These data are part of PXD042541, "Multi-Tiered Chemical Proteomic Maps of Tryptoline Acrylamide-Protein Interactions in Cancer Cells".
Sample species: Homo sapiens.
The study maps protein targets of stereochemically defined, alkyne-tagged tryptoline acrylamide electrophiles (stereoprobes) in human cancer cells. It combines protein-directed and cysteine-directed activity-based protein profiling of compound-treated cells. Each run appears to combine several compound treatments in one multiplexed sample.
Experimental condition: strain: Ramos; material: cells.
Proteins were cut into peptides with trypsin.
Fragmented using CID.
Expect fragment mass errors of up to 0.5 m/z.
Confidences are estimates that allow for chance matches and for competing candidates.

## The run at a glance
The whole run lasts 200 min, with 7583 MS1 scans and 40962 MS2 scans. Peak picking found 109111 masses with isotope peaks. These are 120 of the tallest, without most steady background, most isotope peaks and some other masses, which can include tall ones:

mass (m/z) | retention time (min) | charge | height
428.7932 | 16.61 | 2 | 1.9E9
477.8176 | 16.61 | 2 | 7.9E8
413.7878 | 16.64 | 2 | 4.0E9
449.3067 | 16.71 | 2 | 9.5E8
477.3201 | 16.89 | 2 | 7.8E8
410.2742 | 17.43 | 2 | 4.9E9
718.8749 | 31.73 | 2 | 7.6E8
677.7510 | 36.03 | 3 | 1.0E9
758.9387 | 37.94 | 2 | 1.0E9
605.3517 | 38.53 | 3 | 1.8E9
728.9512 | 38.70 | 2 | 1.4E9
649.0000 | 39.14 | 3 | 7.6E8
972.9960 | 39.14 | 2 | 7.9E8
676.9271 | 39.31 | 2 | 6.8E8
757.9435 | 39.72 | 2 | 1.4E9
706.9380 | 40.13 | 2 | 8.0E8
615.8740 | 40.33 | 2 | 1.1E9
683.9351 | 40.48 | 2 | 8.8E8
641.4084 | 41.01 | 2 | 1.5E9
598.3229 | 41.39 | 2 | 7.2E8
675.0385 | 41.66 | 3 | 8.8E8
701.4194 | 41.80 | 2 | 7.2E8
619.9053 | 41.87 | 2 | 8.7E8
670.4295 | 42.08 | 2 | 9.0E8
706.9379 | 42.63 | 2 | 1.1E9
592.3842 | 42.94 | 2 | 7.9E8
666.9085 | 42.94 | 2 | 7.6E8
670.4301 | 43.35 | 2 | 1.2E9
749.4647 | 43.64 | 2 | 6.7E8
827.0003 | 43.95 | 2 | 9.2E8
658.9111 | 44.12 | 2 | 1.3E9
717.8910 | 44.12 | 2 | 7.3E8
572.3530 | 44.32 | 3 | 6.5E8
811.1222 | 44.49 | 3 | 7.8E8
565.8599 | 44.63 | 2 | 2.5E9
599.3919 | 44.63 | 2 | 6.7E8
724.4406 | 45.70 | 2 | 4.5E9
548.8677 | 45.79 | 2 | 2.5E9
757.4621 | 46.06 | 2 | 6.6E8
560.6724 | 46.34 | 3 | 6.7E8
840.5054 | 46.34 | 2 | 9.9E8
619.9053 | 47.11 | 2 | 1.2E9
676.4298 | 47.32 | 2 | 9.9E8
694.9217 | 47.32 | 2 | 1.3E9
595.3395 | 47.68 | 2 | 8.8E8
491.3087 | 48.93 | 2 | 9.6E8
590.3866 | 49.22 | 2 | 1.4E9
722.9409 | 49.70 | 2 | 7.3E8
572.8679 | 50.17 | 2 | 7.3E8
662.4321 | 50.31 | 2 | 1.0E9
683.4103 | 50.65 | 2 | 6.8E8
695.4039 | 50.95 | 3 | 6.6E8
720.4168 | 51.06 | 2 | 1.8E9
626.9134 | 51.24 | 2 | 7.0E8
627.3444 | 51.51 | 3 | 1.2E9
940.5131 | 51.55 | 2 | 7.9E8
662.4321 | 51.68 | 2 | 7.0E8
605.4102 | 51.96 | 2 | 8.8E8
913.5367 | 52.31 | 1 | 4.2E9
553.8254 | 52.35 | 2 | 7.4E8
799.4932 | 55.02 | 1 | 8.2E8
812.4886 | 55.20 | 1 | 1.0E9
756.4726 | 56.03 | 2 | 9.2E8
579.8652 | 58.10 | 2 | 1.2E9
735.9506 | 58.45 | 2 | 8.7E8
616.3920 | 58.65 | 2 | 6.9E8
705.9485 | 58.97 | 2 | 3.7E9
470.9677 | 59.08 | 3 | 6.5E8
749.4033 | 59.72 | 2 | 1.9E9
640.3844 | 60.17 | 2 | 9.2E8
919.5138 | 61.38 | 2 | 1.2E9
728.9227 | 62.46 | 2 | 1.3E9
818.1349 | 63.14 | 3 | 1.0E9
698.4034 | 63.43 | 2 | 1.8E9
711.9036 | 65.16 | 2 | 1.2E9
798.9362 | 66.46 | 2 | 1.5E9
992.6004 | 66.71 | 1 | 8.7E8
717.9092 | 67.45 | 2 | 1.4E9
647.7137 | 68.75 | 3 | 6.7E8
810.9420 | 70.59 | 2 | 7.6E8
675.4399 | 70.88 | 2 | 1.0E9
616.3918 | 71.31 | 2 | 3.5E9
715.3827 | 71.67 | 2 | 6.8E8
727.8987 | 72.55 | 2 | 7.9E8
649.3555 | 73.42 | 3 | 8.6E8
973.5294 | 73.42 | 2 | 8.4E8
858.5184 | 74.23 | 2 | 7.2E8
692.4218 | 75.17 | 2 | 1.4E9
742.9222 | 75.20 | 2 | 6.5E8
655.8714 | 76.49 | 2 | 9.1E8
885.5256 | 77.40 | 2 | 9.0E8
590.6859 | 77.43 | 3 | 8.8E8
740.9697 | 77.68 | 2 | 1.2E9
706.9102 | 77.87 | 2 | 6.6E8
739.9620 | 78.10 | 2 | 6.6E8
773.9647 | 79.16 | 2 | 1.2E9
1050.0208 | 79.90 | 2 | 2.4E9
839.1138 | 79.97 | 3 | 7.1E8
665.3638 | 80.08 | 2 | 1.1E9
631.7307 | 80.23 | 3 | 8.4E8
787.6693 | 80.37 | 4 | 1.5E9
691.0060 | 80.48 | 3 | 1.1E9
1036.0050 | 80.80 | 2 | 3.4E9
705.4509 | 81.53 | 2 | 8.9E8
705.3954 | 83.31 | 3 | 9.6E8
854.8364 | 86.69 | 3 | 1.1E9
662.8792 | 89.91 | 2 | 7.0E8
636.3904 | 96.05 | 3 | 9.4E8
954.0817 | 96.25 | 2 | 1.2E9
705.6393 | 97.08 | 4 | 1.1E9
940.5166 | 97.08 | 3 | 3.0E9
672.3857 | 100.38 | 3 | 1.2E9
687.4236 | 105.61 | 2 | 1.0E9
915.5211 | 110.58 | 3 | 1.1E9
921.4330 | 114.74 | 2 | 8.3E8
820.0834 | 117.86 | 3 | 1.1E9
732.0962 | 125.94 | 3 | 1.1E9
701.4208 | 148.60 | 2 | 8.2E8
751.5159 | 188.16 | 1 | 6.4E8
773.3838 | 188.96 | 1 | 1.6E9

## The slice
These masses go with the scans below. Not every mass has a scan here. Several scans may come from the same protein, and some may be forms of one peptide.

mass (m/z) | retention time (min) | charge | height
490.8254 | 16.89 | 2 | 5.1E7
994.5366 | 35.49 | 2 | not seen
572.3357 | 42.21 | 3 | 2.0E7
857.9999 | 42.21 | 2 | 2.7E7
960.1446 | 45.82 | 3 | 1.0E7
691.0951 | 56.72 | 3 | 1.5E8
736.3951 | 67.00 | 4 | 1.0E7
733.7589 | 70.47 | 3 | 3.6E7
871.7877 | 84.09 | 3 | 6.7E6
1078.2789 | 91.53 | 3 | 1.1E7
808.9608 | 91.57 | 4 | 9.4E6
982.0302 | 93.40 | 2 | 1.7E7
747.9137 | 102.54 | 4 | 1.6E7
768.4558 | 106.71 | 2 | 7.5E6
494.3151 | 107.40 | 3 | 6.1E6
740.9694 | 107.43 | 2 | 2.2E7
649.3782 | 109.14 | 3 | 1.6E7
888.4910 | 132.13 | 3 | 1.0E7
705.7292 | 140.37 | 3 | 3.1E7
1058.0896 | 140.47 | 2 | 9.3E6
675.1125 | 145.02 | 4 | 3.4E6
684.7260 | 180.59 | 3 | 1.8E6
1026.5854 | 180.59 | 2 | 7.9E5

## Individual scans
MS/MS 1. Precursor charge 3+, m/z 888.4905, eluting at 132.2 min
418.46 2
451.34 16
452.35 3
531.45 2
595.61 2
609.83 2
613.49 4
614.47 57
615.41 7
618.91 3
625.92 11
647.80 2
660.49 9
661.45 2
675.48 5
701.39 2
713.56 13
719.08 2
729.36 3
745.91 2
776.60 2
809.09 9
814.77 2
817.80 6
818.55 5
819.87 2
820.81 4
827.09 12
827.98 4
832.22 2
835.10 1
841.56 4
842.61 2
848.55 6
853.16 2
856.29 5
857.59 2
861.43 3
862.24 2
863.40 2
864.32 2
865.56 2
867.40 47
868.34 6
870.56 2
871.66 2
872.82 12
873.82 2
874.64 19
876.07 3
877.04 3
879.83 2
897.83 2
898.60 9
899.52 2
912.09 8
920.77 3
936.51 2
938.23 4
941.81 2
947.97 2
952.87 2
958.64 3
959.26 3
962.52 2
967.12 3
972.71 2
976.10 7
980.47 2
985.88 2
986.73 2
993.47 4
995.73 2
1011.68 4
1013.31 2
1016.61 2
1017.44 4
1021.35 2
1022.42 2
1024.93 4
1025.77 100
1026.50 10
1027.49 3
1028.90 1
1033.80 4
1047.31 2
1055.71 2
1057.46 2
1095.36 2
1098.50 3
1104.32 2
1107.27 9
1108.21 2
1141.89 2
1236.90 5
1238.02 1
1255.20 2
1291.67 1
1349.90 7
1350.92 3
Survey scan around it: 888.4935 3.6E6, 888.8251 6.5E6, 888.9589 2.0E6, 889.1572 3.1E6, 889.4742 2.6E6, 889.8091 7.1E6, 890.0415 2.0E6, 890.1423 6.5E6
Proposed peptides:
* (tmtpro)-IIEPDNSYISDTLGQVYK(tmtpro) (secure)
From: Sterile alpha motif domain-containing protein 9 (SAMD9, Q5K651)
Identified fragments:
- 1025.77: b_16++
- 614.47: y_2
- 874.64: b_13-H2O++
- 451.34: y_1
- 713.56: y_3
- 827.09: b_12++
- 1107.27: b_17++
- 660.49: b_3
- 898.60: y_5
- 912.09: b_14++
- 976.10: b_15++
- 615.41: y_2 isotope
- 1349.90: b_9
- 675.48: b_9++
- 1011.68: y_6
- 841.56: y_4
- 452.35: y_1 isotope
- 1350.92: b_9 isotope
- 842.61: y_4 isotope
- 899.52: y_5 isotope
- 661.45: b_3 isotope

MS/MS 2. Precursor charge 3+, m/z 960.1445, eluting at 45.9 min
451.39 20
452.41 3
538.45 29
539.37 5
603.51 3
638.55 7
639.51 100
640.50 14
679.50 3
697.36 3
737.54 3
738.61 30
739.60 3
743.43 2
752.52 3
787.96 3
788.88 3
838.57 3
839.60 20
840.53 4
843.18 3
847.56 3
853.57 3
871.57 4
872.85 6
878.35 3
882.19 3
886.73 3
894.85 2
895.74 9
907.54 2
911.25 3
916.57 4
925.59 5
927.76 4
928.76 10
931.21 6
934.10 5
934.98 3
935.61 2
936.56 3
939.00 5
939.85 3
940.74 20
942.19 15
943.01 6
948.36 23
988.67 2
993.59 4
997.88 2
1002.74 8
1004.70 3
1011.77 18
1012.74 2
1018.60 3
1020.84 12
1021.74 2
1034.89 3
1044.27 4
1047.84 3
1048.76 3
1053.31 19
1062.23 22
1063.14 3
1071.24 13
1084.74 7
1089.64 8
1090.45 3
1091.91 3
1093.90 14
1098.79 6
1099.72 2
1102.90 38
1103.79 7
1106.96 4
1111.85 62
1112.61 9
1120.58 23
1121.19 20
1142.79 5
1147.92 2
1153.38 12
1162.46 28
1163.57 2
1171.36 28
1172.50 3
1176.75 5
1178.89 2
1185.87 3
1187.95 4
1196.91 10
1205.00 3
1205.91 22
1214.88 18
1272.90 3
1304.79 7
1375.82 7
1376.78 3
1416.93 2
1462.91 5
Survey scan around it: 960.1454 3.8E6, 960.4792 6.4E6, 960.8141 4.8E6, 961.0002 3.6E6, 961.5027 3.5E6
Proposed peptides:
* VEHSPFSSFASQASGSSSSATTVTSK(tmtpro) (secure)
From: Lysine-specific demethylase 3B (KDM3B, Q7LBC6)
Identified fragments:
- 639.51: y_3
- 1111.85: b_23-H2O++
- 738.61: y_4
- 538.45: y_2
- 1171.36: b_24++
- 1120.58: b_23++
- 1062.23: b_22-H2O++
- 451.39: y_1
- 839.60: y_5
- 940.74: y_6
- 1214.88: b_25++
- 1011.77: y_7
- 640.50: y_3 isotope
- 1071.24: b_22++
- 1020.84: b_21++
- 895.74: y_16++
- 1089.64: b_10
- 1304.79: b_12
- 1375.82: b_13
- 1098.79: y_8
- 931.21: y_17++
- 539.37: y_2 isotope
- 1176.75: b_11
- 871.57: b_8
- 840.53: y_5 isotope
- 1018.60: b_9
- 452.41: y_1 isotope
- 739.60: y_4 isotope
- 847.56: b_17++
- 1004.70: y_18++
- 1090.45: b_10 isotope
- 752.52: y_13++
- 787.96: y_14++
- 697.36: b_6
- 1376.78: b_13 isotope
- 1012.74: y_7 isotope
- 1099.72: y_8 isotope
- 1416.93: y_12

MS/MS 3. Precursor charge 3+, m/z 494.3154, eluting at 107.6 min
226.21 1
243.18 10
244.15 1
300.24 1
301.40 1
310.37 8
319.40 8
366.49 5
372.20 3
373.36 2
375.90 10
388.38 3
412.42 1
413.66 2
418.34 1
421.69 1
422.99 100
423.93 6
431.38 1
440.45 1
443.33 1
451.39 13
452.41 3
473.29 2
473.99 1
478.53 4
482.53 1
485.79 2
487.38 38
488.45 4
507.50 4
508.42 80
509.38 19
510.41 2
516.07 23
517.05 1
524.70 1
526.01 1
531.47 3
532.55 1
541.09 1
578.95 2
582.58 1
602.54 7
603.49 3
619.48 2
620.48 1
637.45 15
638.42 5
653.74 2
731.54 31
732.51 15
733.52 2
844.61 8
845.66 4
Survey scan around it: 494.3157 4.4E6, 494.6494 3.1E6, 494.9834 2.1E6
Proposed peptides:
* (tmtpro)-LLAELEGK(tmtpro) (secure)
From: TNF receptor-associated factor 1 (TRAF1, Q13077)
Identified fragments:
- 422.99: b_5++
- 508.42: y_2
- 487.38: b_6++
- 731.54: b_4
- 516.07: b_7++
- 509.38: y_2 isotope
- 637.45: y_3
- 732.51: b_4 isotope
- 451.39: y_1
- 375.90: y_4++
- 844.61: b_5
- 319.40: y_3++
- 602.54: b_3
- 366.49: b_4++
- 638.42: y_3 isotope
- 478.53: b_6-H2O++
- 845.66: b_5 isotope
- 531.47: b_2
- 603.49: b_3 isotope
- 452.41: y_1 isotope
- 619.48: y_3-H2O
- 532.55: b_2 isotope

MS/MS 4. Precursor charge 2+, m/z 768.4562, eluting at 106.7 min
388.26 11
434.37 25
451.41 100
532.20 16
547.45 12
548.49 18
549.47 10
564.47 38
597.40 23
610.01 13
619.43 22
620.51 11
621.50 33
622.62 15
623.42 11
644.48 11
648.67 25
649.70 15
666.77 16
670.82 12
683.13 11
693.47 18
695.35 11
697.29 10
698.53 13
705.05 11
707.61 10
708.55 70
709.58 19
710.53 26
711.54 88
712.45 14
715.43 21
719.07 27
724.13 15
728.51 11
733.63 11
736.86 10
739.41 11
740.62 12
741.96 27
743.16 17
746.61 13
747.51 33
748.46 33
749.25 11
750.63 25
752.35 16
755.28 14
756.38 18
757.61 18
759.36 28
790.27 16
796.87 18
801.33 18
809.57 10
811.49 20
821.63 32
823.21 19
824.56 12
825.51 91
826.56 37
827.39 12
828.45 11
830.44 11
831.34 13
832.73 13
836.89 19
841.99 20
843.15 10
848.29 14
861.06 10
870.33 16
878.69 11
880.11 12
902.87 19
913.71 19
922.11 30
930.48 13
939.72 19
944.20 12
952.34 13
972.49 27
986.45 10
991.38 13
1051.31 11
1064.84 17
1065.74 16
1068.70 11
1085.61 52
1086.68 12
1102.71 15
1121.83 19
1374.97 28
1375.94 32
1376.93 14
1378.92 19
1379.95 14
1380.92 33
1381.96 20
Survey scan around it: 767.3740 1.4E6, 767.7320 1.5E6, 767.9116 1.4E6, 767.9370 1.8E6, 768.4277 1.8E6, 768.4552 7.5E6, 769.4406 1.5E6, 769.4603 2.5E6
Proposed peptides:
* (tmtpro)-EYLDFIK(tmtpro) (secure)
From: Probable tRNA (uracil-O(2)-)-methyltransferase (TRMT44, Q8IYL2)
Identified fragments:
- 451.41: y_1
- 825.51: b_4
- 711.54: y_3
- 1085.61: b_6
- 564.47: y_2
- 826.56: y_4
- 972.49: b_5
- 710.53: b_3
- 434.37: b_1
- 597.40: b_2
- 939.72: y_5
- 1102.71: y_6
- 712.45: y_3 isotope
- 1086.68: b_6 isotope
- 547.45: y_2-NH3
- 827.39: y_4 isotope
- 809.57: y_4-NH3

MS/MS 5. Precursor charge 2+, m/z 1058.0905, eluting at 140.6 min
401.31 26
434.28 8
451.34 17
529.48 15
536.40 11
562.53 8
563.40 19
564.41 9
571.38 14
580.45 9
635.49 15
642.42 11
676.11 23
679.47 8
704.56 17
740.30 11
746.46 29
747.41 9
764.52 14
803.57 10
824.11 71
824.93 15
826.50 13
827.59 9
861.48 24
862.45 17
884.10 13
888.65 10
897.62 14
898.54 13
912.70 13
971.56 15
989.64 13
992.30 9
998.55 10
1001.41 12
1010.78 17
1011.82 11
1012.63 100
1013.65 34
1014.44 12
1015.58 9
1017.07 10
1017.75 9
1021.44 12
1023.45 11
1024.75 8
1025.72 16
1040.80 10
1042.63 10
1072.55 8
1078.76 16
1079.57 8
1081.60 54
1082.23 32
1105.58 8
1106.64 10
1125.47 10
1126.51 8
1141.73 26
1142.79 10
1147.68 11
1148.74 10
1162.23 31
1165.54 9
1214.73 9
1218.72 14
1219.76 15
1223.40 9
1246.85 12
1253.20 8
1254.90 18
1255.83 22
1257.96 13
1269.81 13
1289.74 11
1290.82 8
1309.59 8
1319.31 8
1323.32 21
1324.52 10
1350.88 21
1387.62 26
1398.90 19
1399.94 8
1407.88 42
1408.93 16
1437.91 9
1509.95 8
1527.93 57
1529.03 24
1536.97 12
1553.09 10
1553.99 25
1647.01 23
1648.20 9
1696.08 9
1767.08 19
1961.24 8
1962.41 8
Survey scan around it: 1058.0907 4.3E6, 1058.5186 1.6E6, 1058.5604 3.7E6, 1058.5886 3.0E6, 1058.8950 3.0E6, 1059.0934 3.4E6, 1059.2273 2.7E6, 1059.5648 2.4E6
Proposed peptides:
* (tmtpro)-EEPSNPFLAFVEK(tmtpro) (probable)
From: Lysine-specific demethylase 3B (KDM3B, Q7LBC6)
Identified fragments:
- 861.48: b_5
- 1647.01: b_12-H2O
- 1350.88: y_9-H2O
- 563.40: b_2
- 1254.90: y_8
- 451.34: y_1
- 862.45: b_5 isotope
- 1010.78: y_6
- 1218.72: b_8
- 897.62: y_5
- 826.50: y_4
- 642.42: b_3-H2O
- 1289.74: b_9
- 1011.82: y_6 isotope
- 1553.09: y_11
- 1437.91: y_10-H2O
- 580.45: y_2
- 1648.20: b_12-H2O isotope
- 564.41: b_2 isotope
- 1290.82: b_9 isotope
- 679.47: y_3
- 434.28: b_1
- 1105.58: b_7

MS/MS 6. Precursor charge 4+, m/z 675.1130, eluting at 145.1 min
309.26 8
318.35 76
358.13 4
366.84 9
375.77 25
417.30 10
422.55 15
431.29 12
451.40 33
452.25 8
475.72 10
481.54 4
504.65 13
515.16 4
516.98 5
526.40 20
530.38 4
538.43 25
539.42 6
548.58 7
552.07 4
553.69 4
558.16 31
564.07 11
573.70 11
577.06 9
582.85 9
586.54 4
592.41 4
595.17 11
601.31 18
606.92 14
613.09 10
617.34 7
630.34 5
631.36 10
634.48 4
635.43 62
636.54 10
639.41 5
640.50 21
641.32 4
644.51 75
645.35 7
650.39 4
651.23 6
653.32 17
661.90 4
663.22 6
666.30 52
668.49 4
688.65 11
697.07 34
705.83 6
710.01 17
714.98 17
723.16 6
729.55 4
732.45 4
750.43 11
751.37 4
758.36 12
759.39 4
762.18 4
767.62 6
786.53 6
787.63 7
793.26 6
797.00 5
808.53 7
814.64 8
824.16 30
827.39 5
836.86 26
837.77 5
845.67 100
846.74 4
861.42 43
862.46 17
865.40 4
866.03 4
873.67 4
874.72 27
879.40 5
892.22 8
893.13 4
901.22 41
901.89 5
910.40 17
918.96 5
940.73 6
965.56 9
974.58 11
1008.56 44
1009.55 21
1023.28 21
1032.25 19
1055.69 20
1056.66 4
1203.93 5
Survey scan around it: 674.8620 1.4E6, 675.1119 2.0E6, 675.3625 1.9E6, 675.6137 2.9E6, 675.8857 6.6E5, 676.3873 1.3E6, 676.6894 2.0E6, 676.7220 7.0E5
Proposed peptides:
* (tmtpro)-YYTEFPTVLDITAEDPSK(tmtpro) (secure)
From: Histone acetyltransferase type B catalytic subunit (HAT1, O14929)
Identified fragments:
- 845.67: y_13++
- 318.35: y_3++
- 635.43: y_3
- 1008.56: b_5
- 861.42: b_4
- 901.22: b_13-H2O++
- 697.07: y_10++
- 451.40: y_1
- 824.16: b_11++
- 874.72: b_12++
- 538.43: y_2
- 375.77: y_4++
- 1009.55: b_5 isotope
- 640.50: y_9++
- 1023.28: b_15-H2O++
- 526.40: y_7++
- 1032.25: b_15++
- 710.01: b_9++
- 750.43: y_4
- 974.58: b_14++ or y_15-H2O++
- 631.36: b_2
- 636.54: y_3 isotope
- 965.56: b_14-H2O++
- 582.85: y_8++
- 452.25: y_1 isotope
- 539.42: y_2 isotope
- 797.00: y_12++
- 751.37: y_4 isotope

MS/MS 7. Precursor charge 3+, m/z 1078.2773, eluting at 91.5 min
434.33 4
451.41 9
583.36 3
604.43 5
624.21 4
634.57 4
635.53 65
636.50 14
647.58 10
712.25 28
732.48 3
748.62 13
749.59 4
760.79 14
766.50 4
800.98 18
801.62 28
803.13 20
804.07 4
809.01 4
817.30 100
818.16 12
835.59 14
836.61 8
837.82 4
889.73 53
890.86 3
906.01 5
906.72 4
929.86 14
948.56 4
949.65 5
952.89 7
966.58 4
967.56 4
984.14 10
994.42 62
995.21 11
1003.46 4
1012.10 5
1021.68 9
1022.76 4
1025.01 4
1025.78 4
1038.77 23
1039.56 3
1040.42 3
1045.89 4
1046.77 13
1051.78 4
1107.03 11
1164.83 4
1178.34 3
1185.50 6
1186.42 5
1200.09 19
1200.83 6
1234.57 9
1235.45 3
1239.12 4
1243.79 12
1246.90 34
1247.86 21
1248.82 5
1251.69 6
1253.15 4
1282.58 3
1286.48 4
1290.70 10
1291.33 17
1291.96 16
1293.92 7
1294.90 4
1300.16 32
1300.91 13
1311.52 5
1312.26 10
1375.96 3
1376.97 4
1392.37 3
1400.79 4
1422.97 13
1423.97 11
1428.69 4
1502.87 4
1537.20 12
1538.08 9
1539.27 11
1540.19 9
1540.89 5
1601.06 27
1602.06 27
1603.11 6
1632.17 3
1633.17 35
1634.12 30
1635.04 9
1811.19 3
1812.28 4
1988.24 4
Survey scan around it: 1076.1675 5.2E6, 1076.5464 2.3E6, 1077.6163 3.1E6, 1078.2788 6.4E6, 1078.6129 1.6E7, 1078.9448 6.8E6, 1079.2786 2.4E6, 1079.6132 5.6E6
Proposed peptides:
* (tmtpro)-EAVQK(tmtpro)EEPIPQEPQWSLPSK(tmtpro) (secure)
From: MAP7 domain-containing protein 1 (MAP7D1, Q3KQU3)
Identified fragments:
- 817.30: b_9++
- 635.53: y_3
- 994.42: b_12++
- 1633.17: b_9
- 1246.90: y_8
- 1300.16: b_17++
- 1634.12: b_9 isotope
- 712.25: b_7++
- 1601.06: y_11
- 1602.06: y_11 isotope
- 1247.86: y_8 isotope
- 1200.09: b_15++
- 800.98: y_11++
- 760.79: b_8++
- 636.50: y_3 isotope
- 835.59: y_5
- 929.86: b_11++
- 1422.97: b_7
- 748.62: y_4
- 1423.97: b_7 isotope
- 1107.03: b_14++
- 647.58: b_6++
- 1234.57: b_16-H2O++
- 451.41: y_1
- 1021.68: y_6
- 836.61: y_5 isotope
- 1293.92: b_6
- 604.43: b_3
- 1022.76: y_6 isotope
- 749.59: y_4 isotope
- 434.33: b_1
- 1812.28: y_13 isotope
- 1164.83: b_5
- 1294.90: b_6 isotope
- 1376.97: y_9 isotope
- 1375.96: y_9
- 1811.19: y_13
- 732.48: b_4

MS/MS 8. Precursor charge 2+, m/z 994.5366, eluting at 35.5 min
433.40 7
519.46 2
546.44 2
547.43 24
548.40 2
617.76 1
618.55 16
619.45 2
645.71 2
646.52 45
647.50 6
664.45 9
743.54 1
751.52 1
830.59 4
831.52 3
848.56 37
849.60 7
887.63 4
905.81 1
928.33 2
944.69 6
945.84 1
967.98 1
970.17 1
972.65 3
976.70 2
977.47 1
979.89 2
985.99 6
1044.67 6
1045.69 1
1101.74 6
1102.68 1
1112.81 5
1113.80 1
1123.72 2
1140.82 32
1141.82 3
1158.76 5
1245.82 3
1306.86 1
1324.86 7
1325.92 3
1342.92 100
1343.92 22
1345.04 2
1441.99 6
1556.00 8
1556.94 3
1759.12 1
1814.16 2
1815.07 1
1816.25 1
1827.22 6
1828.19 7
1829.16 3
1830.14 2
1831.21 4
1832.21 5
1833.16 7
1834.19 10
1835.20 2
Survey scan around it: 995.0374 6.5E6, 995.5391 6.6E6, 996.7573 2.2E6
Proposed peptides:
* (tmtpro)-QNVPSGGPVPSPQTYR (secure)
From: Protein PRRC2B (PRRC2B, Q5JSZ5)
Identified fragments:
- 1342.92: y_13
- 646.52: b_3
- 848.56: y_7
- 1140.82: b_9
- 547.43: b_2
- 1343.92: y_13 isotope
- 618.55: a_3
- 664.45: y_5
- 1556.00: y_15
- 433.40: b_1
- 849.60: y_7 isotope
- 1441.99: y_14
- 1101.74: y_10
- 1044.67: y_9
- 944.69: b_7
- 1158.76: y_11
- 1112.81: a_9
- 887.63: b_6
- 1141.82: b_9 isotope
- 1556.94: y_15 isotope
- 1245.82: y_12
- 519.46: a_2
- 1814.16: b_15
- 1123.72: b_9-NH3
- 548.40: b_2 isotope
- 751.52: y_6
- 743.54: b_4
- 945.84: b_7 isotope
- 1102.68: y_10 isotope
- 1815.07: b_15 isotope
- 1306.86: b_11-H2O
- 1045.69: y_9 isotope

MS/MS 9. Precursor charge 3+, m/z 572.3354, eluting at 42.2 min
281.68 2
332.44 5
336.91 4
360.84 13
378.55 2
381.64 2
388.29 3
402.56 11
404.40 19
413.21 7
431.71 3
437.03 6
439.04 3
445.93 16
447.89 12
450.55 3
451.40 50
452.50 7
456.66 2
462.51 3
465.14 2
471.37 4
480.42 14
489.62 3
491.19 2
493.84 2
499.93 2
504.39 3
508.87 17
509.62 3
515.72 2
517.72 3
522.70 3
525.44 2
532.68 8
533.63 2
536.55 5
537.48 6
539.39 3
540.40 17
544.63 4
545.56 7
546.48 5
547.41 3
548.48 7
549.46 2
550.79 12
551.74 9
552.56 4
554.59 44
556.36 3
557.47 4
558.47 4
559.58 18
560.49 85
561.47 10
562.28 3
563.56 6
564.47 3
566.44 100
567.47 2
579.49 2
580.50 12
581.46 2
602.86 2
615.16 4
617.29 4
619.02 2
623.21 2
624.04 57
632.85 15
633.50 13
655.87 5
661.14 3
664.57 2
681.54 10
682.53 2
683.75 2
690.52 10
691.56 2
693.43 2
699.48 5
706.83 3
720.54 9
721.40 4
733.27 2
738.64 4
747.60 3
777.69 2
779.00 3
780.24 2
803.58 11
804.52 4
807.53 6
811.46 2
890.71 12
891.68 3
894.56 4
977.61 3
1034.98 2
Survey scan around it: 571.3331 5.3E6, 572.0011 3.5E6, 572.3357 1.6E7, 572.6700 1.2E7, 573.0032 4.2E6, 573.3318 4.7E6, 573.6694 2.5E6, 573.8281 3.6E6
Proposed peptides:
* (tmtpro)-NLTGLSSGTEK(tmtpro) (secure)
From: DNA-directed RNA polymerase II subunit GRINL1A (POLR2M, P0CAP2)
Identified fragments:
- 566.44: prec-H2O+++
- 624.04: b_10-H2O++
- 451.40: y_1
- 404.40: y_5-H2O++
- 559.58: b_9-H2O++
- 508.87: b_8-H2O++
- 445.93: b_6++
- 632.85: b_10++
- 480.42: b_7-H2O++
- 633.50: b_3
- 890.71: b_6
- 447.89: y_6-H2O++
- 580.50: y_2
- 402.56: b_5++
- 803.58: b_5
- 681.54: y_3
- 690.52: b_4
- 720.54: y_4-H2O
- 452.50: y_1 isotope
- 721.40: y_4-H2O isotope
- 804.52: b_5 isotope
- 977.61: b_7
- 891.68: b_6 isotope
- 691.56: b_4 isotope
- 581.46: y_2 isotope
- 682.53: y_3 isotope

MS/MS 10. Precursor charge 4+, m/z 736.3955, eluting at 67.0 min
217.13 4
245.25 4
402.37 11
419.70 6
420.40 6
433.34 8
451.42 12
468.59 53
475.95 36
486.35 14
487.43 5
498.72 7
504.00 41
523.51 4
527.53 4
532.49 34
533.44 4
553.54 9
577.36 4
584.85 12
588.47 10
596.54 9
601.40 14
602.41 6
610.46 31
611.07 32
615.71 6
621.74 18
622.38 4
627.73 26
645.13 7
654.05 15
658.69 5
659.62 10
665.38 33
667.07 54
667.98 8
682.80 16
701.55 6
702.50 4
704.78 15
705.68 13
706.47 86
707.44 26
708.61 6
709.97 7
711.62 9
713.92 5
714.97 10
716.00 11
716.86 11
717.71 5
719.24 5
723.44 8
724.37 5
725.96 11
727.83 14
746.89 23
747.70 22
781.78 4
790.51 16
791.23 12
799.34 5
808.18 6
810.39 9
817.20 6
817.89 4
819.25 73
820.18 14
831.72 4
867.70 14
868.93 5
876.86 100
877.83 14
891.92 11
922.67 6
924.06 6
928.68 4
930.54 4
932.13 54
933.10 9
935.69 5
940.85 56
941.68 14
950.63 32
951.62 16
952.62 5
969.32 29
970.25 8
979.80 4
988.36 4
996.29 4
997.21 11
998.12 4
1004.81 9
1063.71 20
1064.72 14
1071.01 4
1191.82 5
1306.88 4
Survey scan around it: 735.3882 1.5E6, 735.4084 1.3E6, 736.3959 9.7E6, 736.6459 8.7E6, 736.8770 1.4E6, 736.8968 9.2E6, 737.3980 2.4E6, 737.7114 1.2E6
Proposed peptides:
* (tmtpro)-QSGEPFLQDGSC(cam)INVAPHLHK(tmtpro) (secure)
From: Lysine-specific demethylase 3B (KDM3B, Q7LBC6)
Identified fragments:
- 876.86: y_13++
- 706.47: b_4
- 819.25: y_12++
- 940.85: y_14++
- 667.07: y_9++
- 468.59: y_5++
- 504.00: y_6++
- 475.95: b_6++
- 532.49: b_7++
- 665.38: y_15+++
- 950.63: b_6
- 610.46: y_8++
- 969.32: b_15++
- 627.73: y_14+++
- 707.44: b_4 isotope
- 746.89: y_10++ or y_17+++
- 1063.71: b_7
- 951.62: b_6 isotope
- 790.51: y_11++
- 682.80: b_10++
- 867.70: y_13-H2O++
- 1064.72: b_7 isotope
- 451.42: y_1
- 584.85: y_13+++
- 997.21: y_15++
- 725.96: b_11++
- 588.47: y_2
- 1004.81: b_16++
- 553.54: y_7++
- 433.34: b_1
- 701.55: y_3
- 1191.82: b_8
- 935.69: y_5
- 577.36: b_3
- 1306.88: b_9

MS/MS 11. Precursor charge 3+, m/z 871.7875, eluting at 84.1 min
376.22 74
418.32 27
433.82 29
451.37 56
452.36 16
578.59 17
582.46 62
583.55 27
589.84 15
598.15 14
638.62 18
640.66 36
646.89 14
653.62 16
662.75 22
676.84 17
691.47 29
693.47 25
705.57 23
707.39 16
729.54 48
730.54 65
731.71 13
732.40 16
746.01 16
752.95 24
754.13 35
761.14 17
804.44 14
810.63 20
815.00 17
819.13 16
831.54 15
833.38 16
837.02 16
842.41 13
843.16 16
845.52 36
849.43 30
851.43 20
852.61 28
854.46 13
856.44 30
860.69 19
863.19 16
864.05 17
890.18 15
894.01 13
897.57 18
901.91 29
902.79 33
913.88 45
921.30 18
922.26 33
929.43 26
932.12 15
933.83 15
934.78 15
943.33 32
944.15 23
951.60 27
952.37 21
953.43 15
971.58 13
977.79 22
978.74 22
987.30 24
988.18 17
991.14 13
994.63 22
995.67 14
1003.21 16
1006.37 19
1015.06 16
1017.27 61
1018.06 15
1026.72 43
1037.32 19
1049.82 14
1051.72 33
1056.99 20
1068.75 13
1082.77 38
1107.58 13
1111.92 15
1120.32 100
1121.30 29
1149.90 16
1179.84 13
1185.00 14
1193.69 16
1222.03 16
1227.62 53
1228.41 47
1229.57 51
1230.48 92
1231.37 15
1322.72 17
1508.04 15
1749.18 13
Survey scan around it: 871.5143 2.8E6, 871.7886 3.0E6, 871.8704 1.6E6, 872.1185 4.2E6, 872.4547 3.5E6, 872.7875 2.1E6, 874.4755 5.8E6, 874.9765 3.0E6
Proposed peptides:
* (tmtpro)-APC(cam)SESQEELALQHFMK(tmtpro) (probable)
From: TNF receptor-associated factor 1 (TRAF1, Q13077)
Identified fragments:
- 376.22: b_1
- 582.46: y_2
- 451.37: y_1
- 729.54: y_3
- 754.13: b_11++
- 943.33: b_14++
- 849.43: b_5
- 433.82: y_4++
- 583.55: y_2 isotope
- 994.63: y_5
- 810.63: b_12++
- 1322.72: b_9
- 1193.69: b_8
- 452.36: y_1 isotope
- 995.67: y_5 isotope
- 991.14: y_14++
- 1107.58: y_6

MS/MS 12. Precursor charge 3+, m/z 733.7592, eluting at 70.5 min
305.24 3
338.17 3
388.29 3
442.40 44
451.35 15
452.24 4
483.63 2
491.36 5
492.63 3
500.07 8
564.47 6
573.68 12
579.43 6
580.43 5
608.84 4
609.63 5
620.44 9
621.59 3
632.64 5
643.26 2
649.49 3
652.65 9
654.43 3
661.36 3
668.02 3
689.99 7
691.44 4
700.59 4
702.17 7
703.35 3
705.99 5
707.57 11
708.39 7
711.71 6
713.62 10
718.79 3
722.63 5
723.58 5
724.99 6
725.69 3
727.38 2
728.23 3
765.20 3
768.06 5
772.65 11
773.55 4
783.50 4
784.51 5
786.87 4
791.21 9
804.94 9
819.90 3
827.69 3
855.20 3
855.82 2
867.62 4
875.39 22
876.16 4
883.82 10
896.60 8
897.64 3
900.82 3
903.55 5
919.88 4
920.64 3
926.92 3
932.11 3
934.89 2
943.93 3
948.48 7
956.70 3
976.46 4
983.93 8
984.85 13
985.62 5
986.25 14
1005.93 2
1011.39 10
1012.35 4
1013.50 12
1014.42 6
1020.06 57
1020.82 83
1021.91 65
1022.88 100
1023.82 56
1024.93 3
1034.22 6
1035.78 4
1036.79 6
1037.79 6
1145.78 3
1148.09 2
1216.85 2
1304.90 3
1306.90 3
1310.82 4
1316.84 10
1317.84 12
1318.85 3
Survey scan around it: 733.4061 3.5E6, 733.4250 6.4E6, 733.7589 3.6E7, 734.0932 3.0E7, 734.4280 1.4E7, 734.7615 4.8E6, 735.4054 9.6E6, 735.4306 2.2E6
Proposed peptides:
* (tmtpro)-GEEYLSAFDK(tmtpro)K(tmtpro) (secure)
From: Protein PRRC2B (PRRC2B, Q5JSZ5)
Identified fragments:
- 442.40: y_2++
- 875.39: b_10++
- 451.35: y_1
- 573.68: y_4++
- 883.82: y_2
- 1316.84: b_9
- 620.44: b_3
- 652.65: y_6++
- 500.07: y_3++
- 896.60: b_5
- 491.36: b_2
- 783.50: b_4
- 452.24: y_1 isotope
- 621.59: b_3 isotope
- 897.64: b_5 isotope
- 1145.78: y_4
- 1216.85: y_5

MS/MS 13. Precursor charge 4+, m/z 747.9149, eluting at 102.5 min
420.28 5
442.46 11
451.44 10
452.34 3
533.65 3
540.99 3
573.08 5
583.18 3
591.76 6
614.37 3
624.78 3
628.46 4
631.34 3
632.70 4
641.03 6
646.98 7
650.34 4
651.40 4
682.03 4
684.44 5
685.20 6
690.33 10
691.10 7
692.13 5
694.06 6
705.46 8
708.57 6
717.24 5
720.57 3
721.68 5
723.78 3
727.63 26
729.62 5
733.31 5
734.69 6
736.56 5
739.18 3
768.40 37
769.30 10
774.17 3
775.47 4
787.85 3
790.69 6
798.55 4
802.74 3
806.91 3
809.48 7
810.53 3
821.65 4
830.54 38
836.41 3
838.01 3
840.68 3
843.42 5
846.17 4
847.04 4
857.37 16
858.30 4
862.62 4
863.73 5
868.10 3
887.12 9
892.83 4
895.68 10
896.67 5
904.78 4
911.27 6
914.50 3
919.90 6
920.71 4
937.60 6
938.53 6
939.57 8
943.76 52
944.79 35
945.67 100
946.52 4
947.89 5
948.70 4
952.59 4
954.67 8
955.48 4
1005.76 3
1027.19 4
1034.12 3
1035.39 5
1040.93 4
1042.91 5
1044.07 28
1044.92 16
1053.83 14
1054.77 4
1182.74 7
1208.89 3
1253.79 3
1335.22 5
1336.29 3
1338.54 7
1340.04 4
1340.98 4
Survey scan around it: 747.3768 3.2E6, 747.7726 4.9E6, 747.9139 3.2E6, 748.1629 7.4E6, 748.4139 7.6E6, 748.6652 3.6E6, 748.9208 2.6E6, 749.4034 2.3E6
Proposed peptides:
* (tmtpro)-DLFEERGEEYLSAFDK(tmtpro)K(tmtpro) (secure)
From: Protein PRRC2B (PRRC2B, Q5JSZ5)
Identified fragments:
- 727.63: y_13+++
- 857.37: y_16+++
- 1053.83: b_15++
- 442.46: y_2++
- 451.44: y_1
- 887.12: b_12++
- 705.46: b_9++
- 809.48: b_4
- 938.53: b_5
- 420.28: b_1
- 452.34: y_1 isotope
- 810.53: b_4 isotope

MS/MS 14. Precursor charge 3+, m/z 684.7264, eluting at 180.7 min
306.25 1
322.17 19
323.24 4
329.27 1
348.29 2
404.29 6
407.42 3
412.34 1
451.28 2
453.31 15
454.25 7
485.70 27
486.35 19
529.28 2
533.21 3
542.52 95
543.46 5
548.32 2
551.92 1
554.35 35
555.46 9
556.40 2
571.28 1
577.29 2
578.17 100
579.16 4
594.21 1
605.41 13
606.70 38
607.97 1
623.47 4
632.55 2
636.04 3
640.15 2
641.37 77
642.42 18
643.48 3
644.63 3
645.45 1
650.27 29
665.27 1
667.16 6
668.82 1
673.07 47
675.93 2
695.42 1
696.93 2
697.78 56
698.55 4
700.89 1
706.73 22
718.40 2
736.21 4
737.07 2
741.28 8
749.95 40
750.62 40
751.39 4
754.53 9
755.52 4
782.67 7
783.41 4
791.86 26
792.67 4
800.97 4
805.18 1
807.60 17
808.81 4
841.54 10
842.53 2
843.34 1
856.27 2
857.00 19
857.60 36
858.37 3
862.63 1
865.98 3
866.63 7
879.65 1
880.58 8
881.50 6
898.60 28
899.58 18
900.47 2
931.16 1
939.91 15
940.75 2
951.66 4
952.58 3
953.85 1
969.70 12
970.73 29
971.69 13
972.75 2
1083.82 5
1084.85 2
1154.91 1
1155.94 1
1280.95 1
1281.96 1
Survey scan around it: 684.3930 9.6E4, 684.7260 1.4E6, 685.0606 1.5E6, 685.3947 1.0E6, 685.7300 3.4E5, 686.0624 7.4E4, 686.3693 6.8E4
Proposed peptides:
* (tmtpro)-ILLYYIAGSLSTMFR (secure)
From: Histone acetyltransferase type B catalytic subunit (HAT1, O14929)
Identified fragments:
- 578.17: b_7++
- 641.37: y_5
- 697.78: b_10-H2O++
- 749.95: b_11++
- 606.70: b_8++
- 554.35: y_4
- 650.27: b_9++
- 970.73: b_5
- 898.60: y_8
- 706.73: b_10++
- 857.00: b_13-H2O++
- 322.17: y_2
- 899.58: y_8 isotope
- 642.42: y_5 isotope
- 807.60: b_4
- 453.31: y_3
- 939.91: b_14++
- 971.69: b_5 isotope
- 841.54: y_7
- 555.46: y_4 isotope
- 754.53: y_6
- 1083.82: b_6
- 755.52: y_6 isotope
- 865.98: b_13++
- 842.53: y_7 isotope
- 1084.85: b_6 isotope

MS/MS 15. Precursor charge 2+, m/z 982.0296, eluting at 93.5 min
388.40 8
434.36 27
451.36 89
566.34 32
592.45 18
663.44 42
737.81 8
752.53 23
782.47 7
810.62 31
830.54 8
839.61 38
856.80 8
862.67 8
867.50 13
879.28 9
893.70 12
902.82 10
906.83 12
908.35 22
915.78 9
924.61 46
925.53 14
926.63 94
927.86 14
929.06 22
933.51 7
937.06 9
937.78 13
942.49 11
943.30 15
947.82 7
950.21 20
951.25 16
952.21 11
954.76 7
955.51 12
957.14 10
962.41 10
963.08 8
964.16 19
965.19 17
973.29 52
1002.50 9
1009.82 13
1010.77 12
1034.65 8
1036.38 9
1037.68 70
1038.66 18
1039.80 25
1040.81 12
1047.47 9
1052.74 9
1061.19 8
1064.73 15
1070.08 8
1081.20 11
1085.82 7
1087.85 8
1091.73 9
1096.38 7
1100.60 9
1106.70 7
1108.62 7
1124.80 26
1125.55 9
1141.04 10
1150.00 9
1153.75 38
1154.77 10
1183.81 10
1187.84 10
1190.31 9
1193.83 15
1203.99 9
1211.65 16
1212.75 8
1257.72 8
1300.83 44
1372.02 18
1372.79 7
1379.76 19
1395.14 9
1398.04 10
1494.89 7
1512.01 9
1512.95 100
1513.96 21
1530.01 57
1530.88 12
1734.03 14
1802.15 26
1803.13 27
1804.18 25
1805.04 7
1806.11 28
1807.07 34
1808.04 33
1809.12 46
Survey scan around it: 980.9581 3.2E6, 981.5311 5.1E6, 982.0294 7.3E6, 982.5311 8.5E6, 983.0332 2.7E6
Proposed peptides:
* (tmtpro)-EGTAFNISSWDK(tmtpro) (secure)
From: Protein PRRC2B (PRRC2B, Q5JSZ5)
Identified fragments:
- 1512.95: b_11
- 926.63: y_5
- 451.36: y_1
- 1037.68: b_7
- 1530.01: y_11
- 973.29: prec-H2O++
- 924.61: b_6
- 1300.83: y_8
- 663.44: b_4
- 839.61: y_4
- 1153.75: y_7
- 566.34: y_2
- 810.62: b_5
- 434.36: b_1
- 1124.80: b_8
- 1039.80: y_6
- 752.53: y_3
- 1513.96: b_11 isotope
- 1379.76: b_10-H2O
- 592.45: b_3
- 1038.66: b_7 isotope
- 1211.65: b_9
- 1193.83: b_9-H2O
- 925.53: b_6 isotope
- 1040.81: y_6 isotope
- 1530.88: y_11 isotope
- 1154.77: y_7 isotope
- 1183.81: a_9
- 1212.75: b_9 isotope
- 1494.89: b_11-H2O
- 782.47: a_5
- 1106.70: b_8-H2O

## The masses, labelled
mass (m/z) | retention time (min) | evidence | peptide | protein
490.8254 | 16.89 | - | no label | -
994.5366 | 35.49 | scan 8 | (tmtpro)-QNVPSGGPVPSPQTYR | PRRC2B
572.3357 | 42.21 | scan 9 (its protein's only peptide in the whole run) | (tmtpro)-NLTGLSSGTEK(tmtpro) | POLR2M (rests on one peptide)
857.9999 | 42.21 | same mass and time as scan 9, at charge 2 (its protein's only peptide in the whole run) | (tmtpro)-NLTGLSSGTEK(tmtpro) | POLR2M (rests on one peptide)
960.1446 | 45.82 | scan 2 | VEHSPFSSFASQASGSSSSATTVTSK(tmtpro) | KDM3B
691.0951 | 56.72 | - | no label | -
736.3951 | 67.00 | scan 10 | (tmtpro)-QSGEPFLQDGSC(cam)INVAPHLHK(tmtpro) | KDM3B
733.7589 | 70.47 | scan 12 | (tmtpro)-GEEYLSAFDK(tmtpro)K(tmtpro) | PRRC2B
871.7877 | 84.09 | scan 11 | (tmtpro)-APC(cam)SESQEELALQHFMK(tmtpro) | TRAF1
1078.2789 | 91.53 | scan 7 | (tmtpro)-EAVQK(tmtpro)EEPIPQEPQWSLPSK(tmtpro) | MAP7D1
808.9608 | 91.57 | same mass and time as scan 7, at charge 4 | (tmtpro)-EAVQK(tmtpro)EEPIPQEPQWSLPSK(tmtpro) | MAP7D1
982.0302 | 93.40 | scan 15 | (tmtpro)-EGTAFNISSWDK(tmtpro) | PRRC2B
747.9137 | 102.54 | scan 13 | (tmtpro)-DLFEERGEEYLSAFDK(tmtpro)K(tmtpro) | PRRC2B
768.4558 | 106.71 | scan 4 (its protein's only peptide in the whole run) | (tmtpro)-EYLDFIK(tmtpro) | TRMT44 (rests on one peptide)
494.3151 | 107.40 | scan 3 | (tmtpro)-LLAELEGK(tmtpro) | TRAF1
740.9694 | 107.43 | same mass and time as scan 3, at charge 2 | (tmtpro)-LLAELEGK(tmtpro) | TRAF1
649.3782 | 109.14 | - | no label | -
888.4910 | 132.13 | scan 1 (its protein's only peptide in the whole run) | (tmtpro)-IIEPDNSYISDTLGQVYK(tmtpro) | SAMD9 (rests on one peptide)
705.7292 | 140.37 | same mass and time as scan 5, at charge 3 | (tmtpro)-EEPSNPFLAFVEK(tmtpro) | KDM3B
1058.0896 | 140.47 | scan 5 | (tmtpro)-EEPSNPFLAFVEK(tmtpro) | KDM3B
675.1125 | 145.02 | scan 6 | (tmtpro)-YYTEFPTVLDITAEDPSK(tmtpro) | HAT1
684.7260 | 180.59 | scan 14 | (tmtpro)-ILLYYIAGSLSTMFR | HAT1
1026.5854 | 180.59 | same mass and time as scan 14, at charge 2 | (tmtpro)-ILLYYIAGSLSTMFR | HAT1

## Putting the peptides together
- Scans 2, 5 and 10: 3 peptides of Lysine-specific demethylase 3B (KDM3B, Q7LBC6). These scans cover residues 631-669 and 893-913 of its 1761 residues.
- Scans 3 and 11: 2 peptides of TNF receptor-associated factor 1 (TRAF1, Q13077). These scans cover residues 167-183 and 186-193 of its 416 residues.
- Scans 6 and 14: 2 peptides of Histone acetyltransferase type B catalytic subunit (HAT1, O14929). These scans cover residues 74-88 and 263-280 of its 419 residues.
- Scans 8, 12, 13 and 15: 4 peptides of Protein PRRC2B (PRRC2B, Q5JSZ5). These scans cover residues 795-811, 893-904 and 2143-2158 of its 2229 residues.